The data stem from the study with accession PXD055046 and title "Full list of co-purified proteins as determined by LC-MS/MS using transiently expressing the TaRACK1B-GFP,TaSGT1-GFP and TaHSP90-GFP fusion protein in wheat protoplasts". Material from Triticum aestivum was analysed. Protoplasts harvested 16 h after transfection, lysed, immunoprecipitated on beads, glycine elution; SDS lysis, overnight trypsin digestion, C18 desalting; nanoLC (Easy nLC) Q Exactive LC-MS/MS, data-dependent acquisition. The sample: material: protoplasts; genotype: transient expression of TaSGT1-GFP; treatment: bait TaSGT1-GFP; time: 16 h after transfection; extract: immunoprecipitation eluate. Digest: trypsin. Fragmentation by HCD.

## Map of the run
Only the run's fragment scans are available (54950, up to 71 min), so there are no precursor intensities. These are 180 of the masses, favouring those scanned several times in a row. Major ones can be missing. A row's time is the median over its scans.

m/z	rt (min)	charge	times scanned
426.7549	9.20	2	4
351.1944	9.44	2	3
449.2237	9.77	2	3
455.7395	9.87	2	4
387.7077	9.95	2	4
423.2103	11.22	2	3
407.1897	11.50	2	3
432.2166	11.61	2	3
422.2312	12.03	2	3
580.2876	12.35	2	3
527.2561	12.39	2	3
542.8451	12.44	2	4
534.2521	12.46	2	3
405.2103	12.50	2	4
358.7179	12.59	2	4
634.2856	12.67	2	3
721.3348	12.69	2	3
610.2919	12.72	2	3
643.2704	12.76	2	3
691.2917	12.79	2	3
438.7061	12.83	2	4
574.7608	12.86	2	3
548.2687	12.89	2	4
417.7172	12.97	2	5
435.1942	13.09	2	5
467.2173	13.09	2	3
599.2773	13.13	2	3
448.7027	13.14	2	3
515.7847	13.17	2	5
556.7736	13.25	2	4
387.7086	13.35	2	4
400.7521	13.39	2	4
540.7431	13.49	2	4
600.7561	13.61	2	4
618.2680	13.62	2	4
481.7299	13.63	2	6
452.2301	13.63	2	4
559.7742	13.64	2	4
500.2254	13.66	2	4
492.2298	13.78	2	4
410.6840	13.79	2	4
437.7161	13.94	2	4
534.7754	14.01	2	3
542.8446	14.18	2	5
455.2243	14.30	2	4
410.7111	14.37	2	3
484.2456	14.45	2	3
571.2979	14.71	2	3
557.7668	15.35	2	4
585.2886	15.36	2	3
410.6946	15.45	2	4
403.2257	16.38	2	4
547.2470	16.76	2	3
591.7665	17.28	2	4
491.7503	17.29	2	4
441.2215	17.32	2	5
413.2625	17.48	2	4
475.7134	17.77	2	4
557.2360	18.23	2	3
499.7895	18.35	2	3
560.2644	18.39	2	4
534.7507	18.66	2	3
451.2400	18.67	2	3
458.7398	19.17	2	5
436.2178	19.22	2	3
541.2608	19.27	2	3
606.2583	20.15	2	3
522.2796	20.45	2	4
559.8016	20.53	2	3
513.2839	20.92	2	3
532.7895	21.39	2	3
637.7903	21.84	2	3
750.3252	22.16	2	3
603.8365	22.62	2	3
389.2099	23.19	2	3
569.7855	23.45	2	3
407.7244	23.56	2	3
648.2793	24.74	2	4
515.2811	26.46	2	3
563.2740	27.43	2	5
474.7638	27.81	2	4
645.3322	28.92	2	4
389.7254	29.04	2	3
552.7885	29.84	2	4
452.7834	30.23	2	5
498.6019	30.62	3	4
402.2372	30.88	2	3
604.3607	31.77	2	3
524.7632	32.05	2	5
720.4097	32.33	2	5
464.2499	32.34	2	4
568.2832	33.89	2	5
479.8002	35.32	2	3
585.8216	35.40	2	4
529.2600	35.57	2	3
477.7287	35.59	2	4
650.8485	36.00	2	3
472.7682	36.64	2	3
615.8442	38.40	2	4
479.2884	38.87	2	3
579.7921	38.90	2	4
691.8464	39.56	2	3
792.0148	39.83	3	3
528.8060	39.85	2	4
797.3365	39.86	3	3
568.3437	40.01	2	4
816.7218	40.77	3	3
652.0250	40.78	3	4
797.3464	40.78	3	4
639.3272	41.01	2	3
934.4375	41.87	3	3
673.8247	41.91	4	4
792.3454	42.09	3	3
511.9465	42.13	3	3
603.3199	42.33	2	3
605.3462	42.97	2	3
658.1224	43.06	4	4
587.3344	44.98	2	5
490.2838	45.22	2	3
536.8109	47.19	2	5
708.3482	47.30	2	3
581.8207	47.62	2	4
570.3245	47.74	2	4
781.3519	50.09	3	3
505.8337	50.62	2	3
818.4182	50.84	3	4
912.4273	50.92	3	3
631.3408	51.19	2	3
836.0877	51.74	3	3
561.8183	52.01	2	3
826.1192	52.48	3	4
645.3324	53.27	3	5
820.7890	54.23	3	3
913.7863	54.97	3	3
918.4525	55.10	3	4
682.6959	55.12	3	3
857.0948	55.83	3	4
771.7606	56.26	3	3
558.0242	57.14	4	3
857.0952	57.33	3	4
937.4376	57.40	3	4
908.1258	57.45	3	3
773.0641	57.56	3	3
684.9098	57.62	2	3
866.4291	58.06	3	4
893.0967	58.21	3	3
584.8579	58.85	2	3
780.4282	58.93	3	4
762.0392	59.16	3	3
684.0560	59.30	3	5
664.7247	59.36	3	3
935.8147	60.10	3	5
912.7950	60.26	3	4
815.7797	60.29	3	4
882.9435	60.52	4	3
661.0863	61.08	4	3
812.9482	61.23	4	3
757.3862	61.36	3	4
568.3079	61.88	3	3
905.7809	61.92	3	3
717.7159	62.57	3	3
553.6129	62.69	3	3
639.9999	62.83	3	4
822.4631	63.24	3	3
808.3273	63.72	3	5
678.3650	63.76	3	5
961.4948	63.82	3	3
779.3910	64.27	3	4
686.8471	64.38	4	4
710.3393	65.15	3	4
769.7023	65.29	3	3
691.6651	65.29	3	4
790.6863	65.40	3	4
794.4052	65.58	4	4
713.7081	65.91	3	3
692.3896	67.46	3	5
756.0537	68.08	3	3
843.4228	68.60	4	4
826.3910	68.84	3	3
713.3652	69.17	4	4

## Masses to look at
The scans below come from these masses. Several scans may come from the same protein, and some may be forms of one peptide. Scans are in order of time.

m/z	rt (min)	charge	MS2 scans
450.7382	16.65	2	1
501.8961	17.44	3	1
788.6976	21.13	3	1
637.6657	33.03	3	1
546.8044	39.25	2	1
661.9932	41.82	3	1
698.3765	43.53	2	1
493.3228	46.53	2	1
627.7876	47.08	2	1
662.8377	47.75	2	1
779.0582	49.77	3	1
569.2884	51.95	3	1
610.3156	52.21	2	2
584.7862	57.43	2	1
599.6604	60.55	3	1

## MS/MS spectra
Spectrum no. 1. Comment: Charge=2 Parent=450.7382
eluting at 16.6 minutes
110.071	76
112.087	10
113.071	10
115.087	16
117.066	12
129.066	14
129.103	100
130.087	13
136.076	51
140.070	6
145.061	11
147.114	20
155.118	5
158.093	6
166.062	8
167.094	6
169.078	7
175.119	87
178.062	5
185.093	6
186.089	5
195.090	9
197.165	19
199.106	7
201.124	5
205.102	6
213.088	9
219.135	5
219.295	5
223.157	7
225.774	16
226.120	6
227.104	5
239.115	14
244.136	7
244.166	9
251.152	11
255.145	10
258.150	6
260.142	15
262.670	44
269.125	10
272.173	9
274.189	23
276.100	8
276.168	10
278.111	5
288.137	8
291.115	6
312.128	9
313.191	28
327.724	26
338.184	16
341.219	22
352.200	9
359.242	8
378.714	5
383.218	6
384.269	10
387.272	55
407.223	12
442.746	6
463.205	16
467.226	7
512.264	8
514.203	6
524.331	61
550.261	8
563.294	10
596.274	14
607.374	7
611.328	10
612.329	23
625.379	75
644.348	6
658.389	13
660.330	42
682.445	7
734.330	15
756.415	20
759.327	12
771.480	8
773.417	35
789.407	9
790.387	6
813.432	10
Identified fragments: 175.119: y1 +R, 274.189: y2 +V, 387.272: y3 +I, 524.331: y4 +H, 262.670: y4^2, 625.379: y5 +T, 313.191: y5^2, 756.415: y6 +M, 378.714: y6^2, 813.432: y7 +G, 407.223: y7^2, 145.061: b2 +SG, 276.100: b3 +M, 514.203: b5 +TH, 158.093: y1-NH3, 607.374: y5-H2O, 117.066: a2, 352.200: internal-THI, 110.071: imm H, 112.087: imm R-NH3
Rank 1: SGMTHIVR
Confidence in the match: 0.99

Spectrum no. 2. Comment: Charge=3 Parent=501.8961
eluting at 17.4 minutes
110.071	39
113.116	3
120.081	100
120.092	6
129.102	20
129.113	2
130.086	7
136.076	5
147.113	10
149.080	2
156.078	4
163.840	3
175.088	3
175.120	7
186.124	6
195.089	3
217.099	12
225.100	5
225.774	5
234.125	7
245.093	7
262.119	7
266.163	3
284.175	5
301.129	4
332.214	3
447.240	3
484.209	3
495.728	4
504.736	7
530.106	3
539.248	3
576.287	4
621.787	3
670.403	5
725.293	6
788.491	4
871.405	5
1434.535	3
Identified fragments: 147.113: y1 +K, 284.175: y2 +H, 447.240: y3 +Y, 576.287: y4 +E, 871.405: y7 +GTH, 504.736: y8^2 +H, 621.787: y10^2 +FS, 262.119: b2 +FN, 129.102: y1-H2O, 130.086: y1-NH3, 266.163: y2-H2O, 495.728: y8-H2O^2, 539.248: y9-H2O^2, 245.093: b2-NH3, 234.125: a2, 195.089: internal-HG, 225.100: internal-SH, 301.129: internal-YH, 110.071: imm H, 120.081: imm F, 136.076: imm Y
Rank 1: FNFSHGTHEYHK
Confidence in the match: 0.99

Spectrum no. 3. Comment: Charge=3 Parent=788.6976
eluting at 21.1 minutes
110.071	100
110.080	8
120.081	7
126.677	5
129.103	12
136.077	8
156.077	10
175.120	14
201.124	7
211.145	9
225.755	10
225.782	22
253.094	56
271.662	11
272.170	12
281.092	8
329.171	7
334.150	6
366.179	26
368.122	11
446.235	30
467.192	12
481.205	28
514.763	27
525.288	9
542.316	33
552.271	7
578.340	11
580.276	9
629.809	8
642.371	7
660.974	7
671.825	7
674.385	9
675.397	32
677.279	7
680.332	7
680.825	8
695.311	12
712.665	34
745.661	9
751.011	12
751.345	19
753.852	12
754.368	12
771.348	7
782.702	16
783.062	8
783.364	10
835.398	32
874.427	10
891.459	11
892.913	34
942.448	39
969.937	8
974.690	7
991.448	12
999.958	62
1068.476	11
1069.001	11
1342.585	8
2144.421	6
Identified fragments: 175.120: y1 +R, 272.170: y2 +P, 542.316: y4 +NR, 271.662: y4^2, 891.459: y7 +PHD, 446.235: y7^2, 514.763: y8^2 +H, 629.809: y10^2 +TE, 680.332: y11^2 +T, 835.398: y13^2 +YF, 892.913: y14^2 +D, 942.448: y15^2 +V, 999.958: y16^2 +D, 712.665: y17^3 +H, 366.179: b3 +LDH, 481.205: b4 +D, 580.276: b5 +V, 525.288: y4-NH3, 874.427: y7-NH3, 671.825: y11-NH3^2, 991.448: y16-NH3^2, 201.124: a2, 782.702: precursor-H2O^3, 253.094: internal-DH, 368.122: internal-DHD, 467.192: internal-DHDV, 110.071: imm H, 120.081: imm F, 136.077: imm Y
Rank 1: LDHDVDYFTTEHPHDNRPR
Confidence in the match: 0.99

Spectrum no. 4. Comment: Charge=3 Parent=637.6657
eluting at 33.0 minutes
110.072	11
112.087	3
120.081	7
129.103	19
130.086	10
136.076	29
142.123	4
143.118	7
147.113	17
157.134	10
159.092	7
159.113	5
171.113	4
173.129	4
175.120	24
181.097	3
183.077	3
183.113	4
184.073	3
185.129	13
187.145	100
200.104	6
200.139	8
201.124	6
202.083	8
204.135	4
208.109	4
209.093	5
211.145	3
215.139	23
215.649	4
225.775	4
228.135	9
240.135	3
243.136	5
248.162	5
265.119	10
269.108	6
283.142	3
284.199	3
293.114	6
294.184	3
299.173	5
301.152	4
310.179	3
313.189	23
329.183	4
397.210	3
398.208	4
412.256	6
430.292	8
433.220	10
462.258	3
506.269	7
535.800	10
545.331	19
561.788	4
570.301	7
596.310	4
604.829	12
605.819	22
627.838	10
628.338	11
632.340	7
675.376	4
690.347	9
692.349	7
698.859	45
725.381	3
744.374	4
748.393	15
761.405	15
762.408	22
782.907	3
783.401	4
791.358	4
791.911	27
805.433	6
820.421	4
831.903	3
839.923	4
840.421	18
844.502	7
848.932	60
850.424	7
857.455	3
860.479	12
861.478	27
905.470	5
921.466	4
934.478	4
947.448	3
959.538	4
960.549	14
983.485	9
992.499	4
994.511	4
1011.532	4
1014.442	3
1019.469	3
Identified fragments: 175.120: y1 +R, 430.292: y3 +VR, 215.649: y3^2, 1011.532: y8, 506.269: y8^2, 570.301: y9^2 +Q, 605.819: y10^2 +A, 698.859: y11^2 +W, 748.393: y12^2 +V, 791.911: y13^2 +S, 848.932: y14^2 +N, 905.470: y15^2 +L, 215.139: b2 +TL, 329.183: b3 +N, 857.455: y7-NH3, 994.511: y8-NH3, 561.788: y9-NH3^2, 690.347: y11-NH3^2, 782.907: y13-H2O^2, 783.401: y13-NH3^2, 839.923: y14-H2O^2, 840.421: y14-NH3^2, 398.208: b4-H2O, 187.145: a2, 173.129: internal-LS-CO, 183.113: internal-LS-H2O, 184.073: internal-NS-H2O, 200.104: internal-AQ, 200.139: internal-LN-CO, 201.124: internal-LS, 202.083: internal-NS, 228.135: internal-LN, 283.142: internal-NSV-H2O, 301.152: internal-NSV, 110.072: imm H, 112.087: imm R-NH3, 159.092: imm W
Rank 1: TLNSVWAQHLSEDVRR
Confidence in the match: 0.99
Likely interfering peptide: LAQVVSEPSLTK (2+, m/z 636.36): 147.113: y1, 185.129: b2, 248.162: y2, 313.189: b3, 412.256: b4, 545.331: y5, 761.405: y7, 860.479: y8, 959.538: y9

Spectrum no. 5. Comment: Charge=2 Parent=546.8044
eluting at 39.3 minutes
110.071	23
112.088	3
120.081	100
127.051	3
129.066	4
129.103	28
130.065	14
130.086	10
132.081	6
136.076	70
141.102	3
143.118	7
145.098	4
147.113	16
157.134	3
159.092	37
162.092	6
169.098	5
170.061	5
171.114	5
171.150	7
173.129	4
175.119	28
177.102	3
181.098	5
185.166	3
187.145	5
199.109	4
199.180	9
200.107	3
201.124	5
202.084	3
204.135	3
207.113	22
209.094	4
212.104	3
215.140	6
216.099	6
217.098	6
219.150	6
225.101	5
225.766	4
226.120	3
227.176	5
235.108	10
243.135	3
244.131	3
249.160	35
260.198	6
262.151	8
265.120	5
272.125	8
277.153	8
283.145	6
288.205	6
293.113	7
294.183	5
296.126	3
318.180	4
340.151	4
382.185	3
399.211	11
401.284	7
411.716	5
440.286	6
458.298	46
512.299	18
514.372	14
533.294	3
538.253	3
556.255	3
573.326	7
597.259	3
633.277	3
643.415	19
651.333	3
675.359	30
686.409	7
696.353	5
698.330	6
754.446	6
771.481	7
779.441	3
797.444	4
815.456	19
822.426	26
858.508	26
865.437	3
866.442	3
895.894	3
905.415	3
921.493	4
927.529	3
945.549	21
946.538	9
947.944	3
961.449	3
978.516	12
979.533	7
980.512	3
Identified fragments: 147.113: y1 +K, 260.198: y2 +L, 458.298: y4 +PT, 573.326: y5 +D, 686.409: y6 +I, 815.456: y7 +E, 978.516: y8 +Y, 277.153: b2 +IY, 129.103: y1-H2O, 130.086: y1-NH3, 440.286: y4-H2O, 797.444: y7-H2O, 249.160: a2, 136.076: imm Y
Rank 1: IYEIDPTLK as its M+1 isotope
Confidence in the match: 0.99

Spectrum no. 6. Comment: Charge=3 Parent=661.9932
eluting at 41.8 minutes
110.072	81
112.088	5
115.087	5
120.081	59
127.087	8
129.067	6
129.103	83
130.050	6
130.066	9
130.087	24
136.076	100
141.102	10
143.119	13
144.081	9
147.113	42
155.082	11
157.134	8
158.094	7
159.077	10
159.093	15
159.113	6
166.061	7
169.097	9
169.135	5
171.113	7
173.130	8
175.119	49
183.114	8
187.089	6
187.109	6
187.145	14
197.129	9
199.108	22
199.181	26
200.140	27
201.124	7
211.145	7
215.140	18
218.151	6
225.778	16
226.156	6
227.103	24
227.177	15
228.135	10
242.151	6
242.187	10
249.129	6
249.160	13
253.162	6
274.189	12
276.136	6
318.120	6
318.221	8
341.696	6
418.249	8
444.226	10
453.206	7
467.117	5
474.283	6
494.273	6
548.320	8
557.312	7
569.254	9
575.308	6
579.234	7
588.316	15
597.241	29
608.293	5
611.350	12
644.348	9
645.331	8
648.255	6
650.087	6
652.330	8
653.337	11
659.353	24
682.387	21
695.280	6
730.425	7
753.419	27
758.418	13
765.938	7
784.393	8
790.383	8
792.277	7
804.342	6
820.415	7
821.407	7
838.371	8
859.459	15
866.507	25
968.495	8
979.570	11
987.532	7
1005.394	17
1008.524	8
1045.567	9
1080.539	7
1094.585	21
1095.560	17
Identified fragments: none
Rank 1: no reliable match

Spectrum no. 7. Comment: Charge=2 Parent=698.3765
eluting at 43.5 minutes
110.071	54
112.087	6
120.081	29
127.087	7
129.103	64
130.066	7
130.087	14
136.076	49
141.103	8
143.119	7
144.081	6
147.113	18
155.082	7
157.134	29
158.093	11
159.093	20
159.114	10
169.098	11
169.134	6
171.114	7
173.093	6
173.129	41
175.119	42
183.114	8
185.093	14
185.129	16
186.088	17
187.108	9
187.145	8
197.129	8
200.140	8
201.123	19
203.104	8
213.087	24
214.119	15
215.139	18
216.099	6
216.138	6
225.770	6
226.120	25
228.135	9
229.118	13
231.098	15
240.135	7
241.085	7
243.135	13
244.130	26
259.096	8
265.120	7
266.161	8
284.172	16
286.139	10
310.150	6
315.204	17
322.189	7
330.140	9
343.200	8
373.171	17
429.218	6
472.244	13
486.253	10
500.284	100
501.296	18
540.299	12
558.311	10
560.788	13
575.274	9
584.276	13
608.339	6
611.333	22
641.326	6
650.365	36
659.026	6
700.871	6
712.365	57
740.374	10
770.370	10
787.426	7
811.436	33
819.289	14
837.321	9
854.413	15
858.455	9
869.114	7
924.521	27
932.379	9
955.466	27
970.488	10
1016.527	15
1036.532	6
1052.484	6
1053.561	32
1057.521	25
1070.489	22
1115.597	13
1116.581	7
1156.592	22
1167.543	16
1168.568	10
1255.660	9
Identified fragments: 175.119: y1 +R, 500.284: y4 +PVE, 712.365: y6 +PD, 811.436: y7 +V, 924.521: y8 +I, 1053.561: y9 +E, 187.108: b2 +VS, 244.130: b3 +G, 343.200: b4 +V, 472.244: b5 +E, 158.093: y1-NH3, 1036.532: y9-NH3, 169.098: b2-H2O, 226.120: b3-H2O, 159.114: a2, 216.138: a3, 315.204: a4, 286.139: internal-GVE, 373.171: internal-SGVE, 112.087: imm R-NH3
Rank 1: VSGVEIVPDPVER
Confidence in the match: 0.99
Likely interfering peptide: VNANIGNSAVVSSIEEEVHK (3+, m/z 699.36): 147.113: y1, 214.119: b2, 284.172: y2, 641.326: y5, 770.370: y6, 970.488: y8, 1057.521: y9, 1156.592: y10, 1255.660: y11

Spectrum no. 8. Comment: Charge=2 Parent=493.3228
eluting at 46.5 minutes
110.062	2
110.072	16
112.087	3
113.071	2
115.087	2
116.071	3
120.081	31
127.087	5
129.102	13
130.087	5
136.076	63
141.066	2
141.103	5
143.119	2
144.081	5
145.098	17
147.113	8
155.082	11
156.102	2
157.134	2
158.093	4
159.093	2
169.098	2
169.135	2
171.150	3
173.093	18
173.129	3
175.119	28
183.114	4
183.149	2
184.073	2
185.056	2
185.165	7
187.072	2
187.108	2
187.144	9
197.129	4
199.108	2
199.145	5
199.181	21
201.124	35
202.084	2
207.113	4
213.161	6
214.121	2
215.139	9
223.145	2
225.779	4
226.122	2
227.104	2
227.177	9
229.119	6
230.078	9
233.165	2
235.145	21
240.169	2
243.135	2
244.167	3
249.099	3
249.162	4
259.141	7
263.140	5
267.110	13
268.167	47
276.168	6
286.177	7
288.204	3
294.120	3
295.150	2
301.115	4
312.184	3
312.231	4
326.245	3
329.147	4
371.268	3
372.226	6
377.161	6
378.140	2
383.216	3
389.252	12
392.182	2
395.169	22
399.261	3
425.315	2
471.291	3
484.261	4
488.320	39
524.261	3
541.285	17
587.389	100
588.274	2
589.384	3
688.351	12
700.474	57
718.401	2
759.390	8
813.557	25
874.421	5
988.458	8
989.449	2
Identified fragments: 175.119: y1 +R, 276.168: y2 +T, 389.252: y3 +L, 488.320: y4 +V, 587.389: y5 +V, 700.474: y6 +I, 813.557: y7 +L, 173.093: b2 +AT, 286.177: b3 +L, 399.261: b4 +I, 158.093: y1-NH3, 259.141: y2-NH3, 372.226: y3-NH3, 471.291: y4-NH3, 155.082: b2-H2O, 268.167: b3-H2O, 145.098: a2, 371.268: a4, 171.150: internal-VV-CO, 185.165: internal-IV-CO, 187.144: internal-TL-CO, 197.129: internal-TL-H2O, 199.145: internal-VV, 199.181: internal-LI-CO, 213.161: internal-IV, 215.139: internal-TL, 227.177: internal-LI, 312.231: internal-IVV, 326.245: internal-LIV, 425.315: internal-LIVV, 112.087: imm R-NH3
Rank 1: ATLIVVLTR
Confidence in the match: 0.99

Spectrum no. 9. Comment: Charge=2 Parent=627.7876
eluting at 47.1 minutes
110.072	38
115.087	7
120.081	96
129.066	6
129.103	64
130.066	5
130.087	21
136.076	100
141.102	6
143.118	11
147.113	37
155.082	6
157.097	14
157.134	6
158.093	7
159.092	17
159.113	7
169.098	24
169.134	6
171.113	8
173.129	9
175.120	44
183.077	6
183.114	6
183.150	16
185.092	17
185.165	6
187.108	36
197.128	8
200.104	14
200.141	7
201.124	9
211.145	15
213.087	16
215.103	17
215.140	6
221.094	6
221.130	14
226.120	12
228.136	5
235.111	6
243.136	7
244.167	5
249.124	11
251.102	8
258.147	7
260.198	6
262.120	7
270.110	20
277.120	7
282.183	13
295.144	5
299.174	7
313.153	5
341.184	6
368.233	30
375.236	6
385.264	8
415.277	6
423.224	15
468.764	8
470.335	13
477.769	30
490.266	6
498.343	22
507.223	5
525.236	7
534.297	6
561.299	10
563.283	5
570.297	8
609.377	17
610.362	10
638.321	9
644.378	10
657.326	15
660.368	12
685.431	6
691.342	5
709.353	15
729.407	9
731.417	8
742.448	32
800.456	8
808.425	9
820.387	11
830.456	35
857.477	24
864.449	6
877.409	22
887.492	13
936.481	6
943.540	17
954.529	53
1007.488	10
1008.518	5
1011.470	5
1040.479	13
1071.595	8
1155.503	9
Identified fragments: 147.113: y1 +K, 423.224: y3 +FE, 570.297: y4 +F, 657.326: y5 +S, 820.387: y6 +Y, 877.409: y7 +G, 1040.479: y8 +Y, 1155.503: y9 +D, 215.103: b2 +VD, 129.103: y1-H2O, 130.087: y1-NH3, 258.147: y2-H2O, 187.108: a2, 120.081: imm F, 136.076: imm Y
Rank 1: VDYGYSFFEK
Confidence in the match: 0.99

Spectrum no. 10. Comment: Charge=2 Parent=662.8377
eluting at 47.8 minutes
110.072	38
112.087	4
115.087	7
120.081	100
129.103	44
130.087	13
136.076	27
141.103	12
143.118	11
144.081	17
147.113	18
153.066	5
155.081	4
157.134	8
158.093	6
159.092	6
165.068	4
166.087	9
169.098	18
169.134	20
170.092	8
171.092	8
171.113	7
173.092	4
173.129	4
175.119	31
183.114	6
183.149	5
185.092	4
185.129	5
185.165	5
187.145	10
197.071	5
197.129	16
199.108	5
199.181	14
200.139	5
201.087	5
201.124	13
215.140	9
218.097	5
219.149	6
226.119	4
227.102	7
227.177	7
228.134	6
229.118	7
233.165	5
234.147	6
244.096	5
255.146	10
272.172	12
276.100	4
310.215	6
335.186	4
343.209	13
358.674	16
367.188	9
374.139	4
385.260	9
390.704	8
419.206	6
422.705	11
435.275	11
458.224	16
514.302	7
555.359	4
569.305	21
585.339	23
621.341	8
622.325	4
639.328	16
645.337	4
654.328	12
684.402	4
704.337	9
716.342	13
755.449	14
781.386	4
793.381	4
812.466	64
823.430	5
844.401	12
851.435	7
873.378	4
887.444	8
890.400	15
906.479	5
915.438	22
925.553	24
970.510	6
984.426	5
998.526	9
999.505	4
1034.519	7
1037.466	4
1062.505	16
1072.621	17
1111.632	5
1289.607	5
Identified fragments: 175.119: y1 +R, 435.275: y3 +FL, 621.341: y5 +AD, 793.381: y7 +GD, 906.479: y8 +L, 419.206: b3 +RFD, 704.337: b6 +LGD, 890.400: b8 +AD, 1037.466: b9 +F, 158.093: y1-NH3, 873.378: b8-NH3, 654.328: precursor-NH3^2, 112.087: imm R-NH3, 120.081: imm F
Rank 1: RFDLGDADFLR
Confidence in the match: 0.99

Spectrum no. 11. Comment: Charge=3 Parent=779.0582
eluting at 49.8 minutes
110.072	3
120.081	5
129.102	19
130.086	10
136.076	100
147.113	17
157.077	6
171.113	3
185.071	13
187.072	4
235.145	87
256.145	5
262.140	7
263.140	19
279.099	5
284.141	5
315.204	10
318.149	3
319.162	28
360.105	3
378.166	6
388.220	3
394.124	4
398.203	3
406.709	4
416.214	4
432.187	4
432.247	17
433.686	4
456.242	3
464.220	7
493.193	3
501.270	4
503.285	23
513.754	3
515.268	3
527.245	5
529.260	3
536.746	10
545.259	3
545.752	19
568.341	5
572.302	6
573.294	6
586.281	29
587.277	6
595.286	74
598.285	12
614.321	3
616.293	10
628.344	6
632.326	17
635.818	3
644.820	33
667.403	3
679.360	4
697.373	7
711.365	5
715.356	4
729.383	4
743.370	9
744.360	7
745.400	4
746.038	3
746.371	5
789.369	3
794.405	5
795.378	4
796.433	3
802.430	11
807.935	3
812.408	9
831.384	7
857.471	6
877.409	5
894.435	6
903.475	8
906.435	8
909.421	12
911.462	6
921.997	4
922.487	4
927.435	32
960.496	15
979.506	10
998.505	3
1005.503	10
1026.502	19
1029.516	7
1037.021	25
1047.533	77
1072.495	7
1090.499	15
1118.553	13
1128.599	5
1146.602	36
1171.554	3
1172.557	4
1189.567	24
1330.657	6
Identified fragments: none
Rank 1: no peptide assigned
A peptide near this m/z would explain some peaks: M(+15.99)GINPIMM(+15.99)SAGELESGNAGEPAK (3+, m/z 779.36): 147.113: y1, 315.204: y3, 318.149: b3, 501.270: y5, 572.302: y6, 743.370: y8

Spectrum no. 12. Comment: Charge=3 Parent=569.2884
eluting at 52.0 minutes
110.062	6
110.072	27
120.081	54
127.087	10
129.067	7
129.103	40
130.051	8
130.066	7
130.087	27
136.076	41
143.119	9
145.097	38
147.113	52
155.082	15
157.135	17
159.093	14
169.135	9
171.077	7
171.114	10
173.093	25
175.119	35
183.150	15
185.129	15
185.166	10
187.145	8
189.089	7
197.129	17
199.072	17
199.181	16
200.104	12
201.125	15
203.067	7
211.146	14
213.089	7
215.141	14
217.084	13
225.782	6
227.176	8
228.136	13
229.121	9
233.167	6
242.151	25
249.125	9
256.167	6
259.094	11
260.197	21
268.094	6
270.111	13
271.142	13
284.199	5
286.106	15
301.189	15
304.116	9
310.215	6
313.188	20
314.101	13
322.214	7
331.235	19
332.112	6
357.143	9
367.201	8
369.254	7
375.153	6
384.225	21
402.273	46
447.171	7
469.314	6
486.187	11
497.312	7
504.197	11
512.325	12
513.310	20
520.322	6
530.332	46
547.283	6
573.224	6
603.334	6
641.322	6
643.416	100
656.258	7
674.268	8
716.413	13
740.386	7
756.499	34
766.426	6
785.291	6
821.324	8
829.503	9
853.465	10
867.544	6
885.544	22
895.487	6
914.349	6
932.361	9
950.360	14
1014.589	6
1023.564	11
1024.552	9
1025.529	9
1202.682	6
Identified fragments: 147.113: y1 +K, 260.197: y2 +L, 331.235: y3 +A, 402.273: y4 +A, 530.332: y5 +Q, 643.416: y6 +L, 322.214: y6^2, 756.499: y7 +I, 885.544: y8 +E, 1014.589: y9 +E, 1202.682: y11 +ST, 173.093: b2 +AT, 375.153: b4 +DS, 504.197: b5 +E, 821.324: b8 +STE, 950.360: b9 +E, 129.103: y1-H2O, 130.087: y1-NH3, 513.310: y5-NH3, 867.544: y8-H2O, 155.082: b2-H2O, 270.111: b3-H2O, 357.143: b4-H2O, 486.187: b5-H2O, 573.224: b6-H2O, 674.268: b7-H2O, 932.361: b9-H2O, 145.097: a2, 256.167: internal-AAL, 271.142: internal-QAA, 286.106: internal-TDS-H2O, 304.116: internal-TDS, 313.188: internal-LQA, 314.101: internal-DSE-H2O, 332.112: internal-DSE, 384.225: internal-LQAA, 447.171: internal-ESTE
Rank 1: ATDSESTEEILQAALK
Confidence in the match: 0.99

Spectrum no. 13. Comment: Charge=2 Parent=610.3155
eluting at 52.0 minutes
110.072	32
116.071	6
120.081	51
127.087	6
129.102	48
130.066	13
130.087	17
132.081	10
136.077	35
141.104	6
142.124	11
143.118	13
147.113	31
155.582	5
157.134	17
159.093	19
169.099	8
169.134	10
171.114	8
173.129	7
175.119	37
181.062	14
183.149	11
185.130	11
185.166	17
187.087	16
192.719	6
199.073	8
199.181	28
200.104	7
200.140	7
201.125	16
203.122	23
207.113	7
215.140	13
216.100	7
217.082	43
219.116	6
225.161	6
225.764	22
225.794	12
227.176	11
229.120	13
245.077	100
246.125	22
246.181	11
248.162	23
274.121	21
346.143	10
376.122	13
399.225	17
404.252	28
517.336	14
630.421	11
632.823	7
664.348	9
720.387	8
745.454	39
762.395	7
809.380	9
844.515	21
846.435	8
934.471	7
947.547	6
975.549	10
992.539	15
Identified fragments: 147.113: y1 +K, 248.162: y2 +T, 404.252: y4 +GV, 517.336: y5 +I, 630.421: y6 +I, 745.454: y7 +D, 844.515: y8 +V, 975.549: y9 +M, 245.077: b2 +DE, 376.122: b3 +M, 129.102: y1-H2O, 130.087: y1-NH3, 217.082: a2, 346.143: internal-MVD, 399.225: internal-DIIG
Rank 1: DEMVDIIGVTK
Confidence in the match: 0.99

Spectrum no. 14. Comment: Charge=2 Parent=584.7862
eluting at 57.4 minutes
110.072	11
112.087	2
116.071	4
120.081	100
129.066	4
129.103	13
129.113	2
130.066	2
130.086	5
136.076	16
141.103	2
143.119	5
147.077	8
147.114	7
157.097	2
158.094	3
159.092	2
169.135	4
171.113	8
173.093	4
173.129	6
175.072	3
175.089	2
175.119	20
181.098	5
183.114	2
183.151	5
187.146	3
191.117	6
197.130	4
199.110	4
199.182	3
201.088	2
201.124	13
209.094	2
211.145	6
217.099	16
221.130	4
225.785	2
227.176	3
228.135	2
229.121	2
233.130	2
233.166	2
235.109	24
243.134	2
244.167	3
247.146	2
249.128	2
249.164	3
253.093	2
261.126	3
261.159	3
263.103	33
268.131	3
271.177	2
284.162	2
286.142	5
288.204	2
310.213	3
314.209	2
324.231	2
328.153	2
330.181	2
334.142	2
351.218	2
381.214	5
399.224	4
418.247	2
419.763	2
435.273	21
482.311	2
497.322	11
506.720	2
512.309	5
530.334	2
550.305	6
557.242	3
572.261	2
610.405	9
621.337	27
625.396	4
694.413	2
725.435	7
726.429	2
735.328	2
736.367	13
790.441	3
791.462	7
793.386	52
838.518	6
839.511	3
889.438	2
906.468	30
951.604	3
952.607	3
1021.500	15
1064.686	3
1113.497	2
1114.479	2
Relative to scan 10, the neutral mass is about 156.10 Da lighter. Shared peaks include that scan's y1, y3, y5, y7 and y8. Shifted by that mass: that scan's b3 to 263.103 (b2 here).
Identified fragments: 175.119: y1 +R, 288.204: y2 +L, 435.273: y3 +F, 550.305: y4 +D, 621.337: y5 +A, 736.367: y6 +D, 793.386: y7 +G, 906.468: y8 +L, 1021.500: y9 +D, 263.103: b2 +FD, 158.094: y1-NH3, 271.177: y2-NH3, 418.247: y3-NH3, 889.438: y8-NH3, 235.109: a2, 143.119: internal-LG-CO, 171.113: internal-LG, 201.124: internal-DL-CO, 229.121: internal-DL, 233.166: internal-FL-CO, 261.159: internal-FL, 286.142: internal-DLG, 334.142: internal-ADF, 112.087: imm R-NH3, 120.081: imm F, 129.113: imm R
Rank 1: FDLGDADFLR
Confidence in the match: 0.99

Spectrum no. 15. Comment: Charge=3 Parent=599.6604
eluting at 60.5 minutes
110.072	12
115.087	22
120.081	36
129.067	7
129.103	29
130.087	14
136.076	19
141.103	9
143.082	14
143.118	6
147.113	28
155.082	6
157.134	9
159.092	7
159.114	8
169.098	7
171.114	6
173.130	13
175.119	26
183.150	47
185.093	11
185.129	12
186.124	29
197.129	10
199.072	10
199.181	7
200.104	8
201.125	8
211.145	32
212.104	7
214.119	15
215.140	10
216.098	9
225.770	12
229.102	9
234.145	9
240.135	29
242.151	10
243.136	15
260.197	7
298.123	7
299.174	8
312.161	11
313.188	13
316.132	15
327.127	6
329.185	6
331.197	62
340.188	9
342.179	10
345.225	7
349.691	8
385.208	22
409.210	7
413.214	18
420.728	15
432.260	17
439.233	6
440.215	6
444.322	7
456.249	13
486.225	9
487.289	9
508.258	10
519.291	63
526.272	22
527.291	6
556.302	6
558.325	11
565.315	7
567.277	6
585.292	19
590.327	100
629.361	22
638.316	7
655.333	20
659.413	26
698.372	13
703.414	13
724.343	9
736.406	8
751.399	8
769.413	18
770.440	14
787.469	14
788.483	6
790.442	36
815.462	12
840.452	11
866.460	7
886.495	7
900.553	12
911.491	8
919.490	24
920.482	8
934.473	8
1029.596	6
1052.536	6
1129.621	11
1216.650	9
Identified fragments: 175.119: y1 +R, 345.225: y3 +AV, 432.260: y4 +S, 519.291: y5 +S, 590.327: y6 +A, 703.414: y7 +L, 790.442: y8 +S, 919.490: y9 +E, 1129.621: y11 +PL, 565.315: y11^2, 1216.650: y12 +S, 143.082: b2 +AA, 240.135: b3 +P, 115.087: a2, 298.123: internal-PMS-H2O, 316.132: internal-PMS, 340.188: internal-PLE, 526.272: internal-PLPMS
Rank 1: AAPLPMSPLESLASSAVR
Confidence in the match: 0.99

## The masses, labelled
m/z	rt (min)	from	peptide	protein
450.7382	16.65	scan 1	SGMTHIVR	Ribosomal protein L3-B2 (A1YE34)
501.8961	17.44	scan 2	FNFSHGTHEYHK	Pyruvate kinase (A0A9R1F090)
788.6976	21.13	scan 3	LDHDVDYFTTEHPHDNRPR	1,4-alpha-glucan branching enzyme (A0A3B6C715)
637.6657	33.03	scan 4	TLNSVWAQHLSEDVRR	Ribosomal protein L3-B2 (A1YE34)
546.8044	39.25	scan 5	IYEIDPTLK as its M+1 isotope	1,4-alpha-glucan branching enzyme (A0A3B6C715)
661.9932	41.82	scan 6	unassigned	-
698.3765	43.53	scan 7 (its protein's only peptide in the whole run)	VSGVEIVPDPVER	MD-2-related lipid-recognition domain-containing protein (A0A9R1J1Z9) (rests on one peptide)
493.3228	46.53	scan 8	ATLIVVLTR	Pyruvate kinase (A0A9R1F090)
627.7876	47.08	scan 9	VDYGYSFFEK	Ribosomal protein L3-B2 (A1YE34)
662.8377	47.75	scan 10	RFDLGDADFLR	1,4-alpha-glucan branching enzyme (A0A3B6C715)
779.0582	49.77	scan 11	unassigned	-
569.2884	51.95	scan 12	ATDSESTEEILQAALK	Pyruvate kinase (A0A9R1F090)
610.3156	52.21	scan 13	DEMVDIIGVTK	a variant or close relative of Ribosomal protein L3-B2 (A1YE34)
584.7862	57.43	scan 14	FDLGDADFLR	1,4-alpha-glucan branching enzyme (A0A3B6C715)
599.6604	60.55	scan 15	AAPLPMSPLESLASSAVR	Pyruvate kinase (A0A9R1F090)

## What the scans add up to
- Scans 1, 4, 9 and 13: 4 peptides of Ribosomal protein L3-B2 (LOC543049, A1YE34) or of its close relatives.
- Scans 2, 8, 12 and 15: 4 peptides of Pyruvate kinase (CAMPLR22A2D_LOCUS5537, A0A9R1F090). These scans cover residues 55-66, 375-392, 399-407 and 467-482 of its 514 residues.
- Scans 3, 5, 10 and 14: 4 peptides of 1,4-alpha-glucan branching enzyme (LOC123045387, A0A3B6C715). These scans cover residues 145-153, 695-705 and 792-810 of its 828 residues.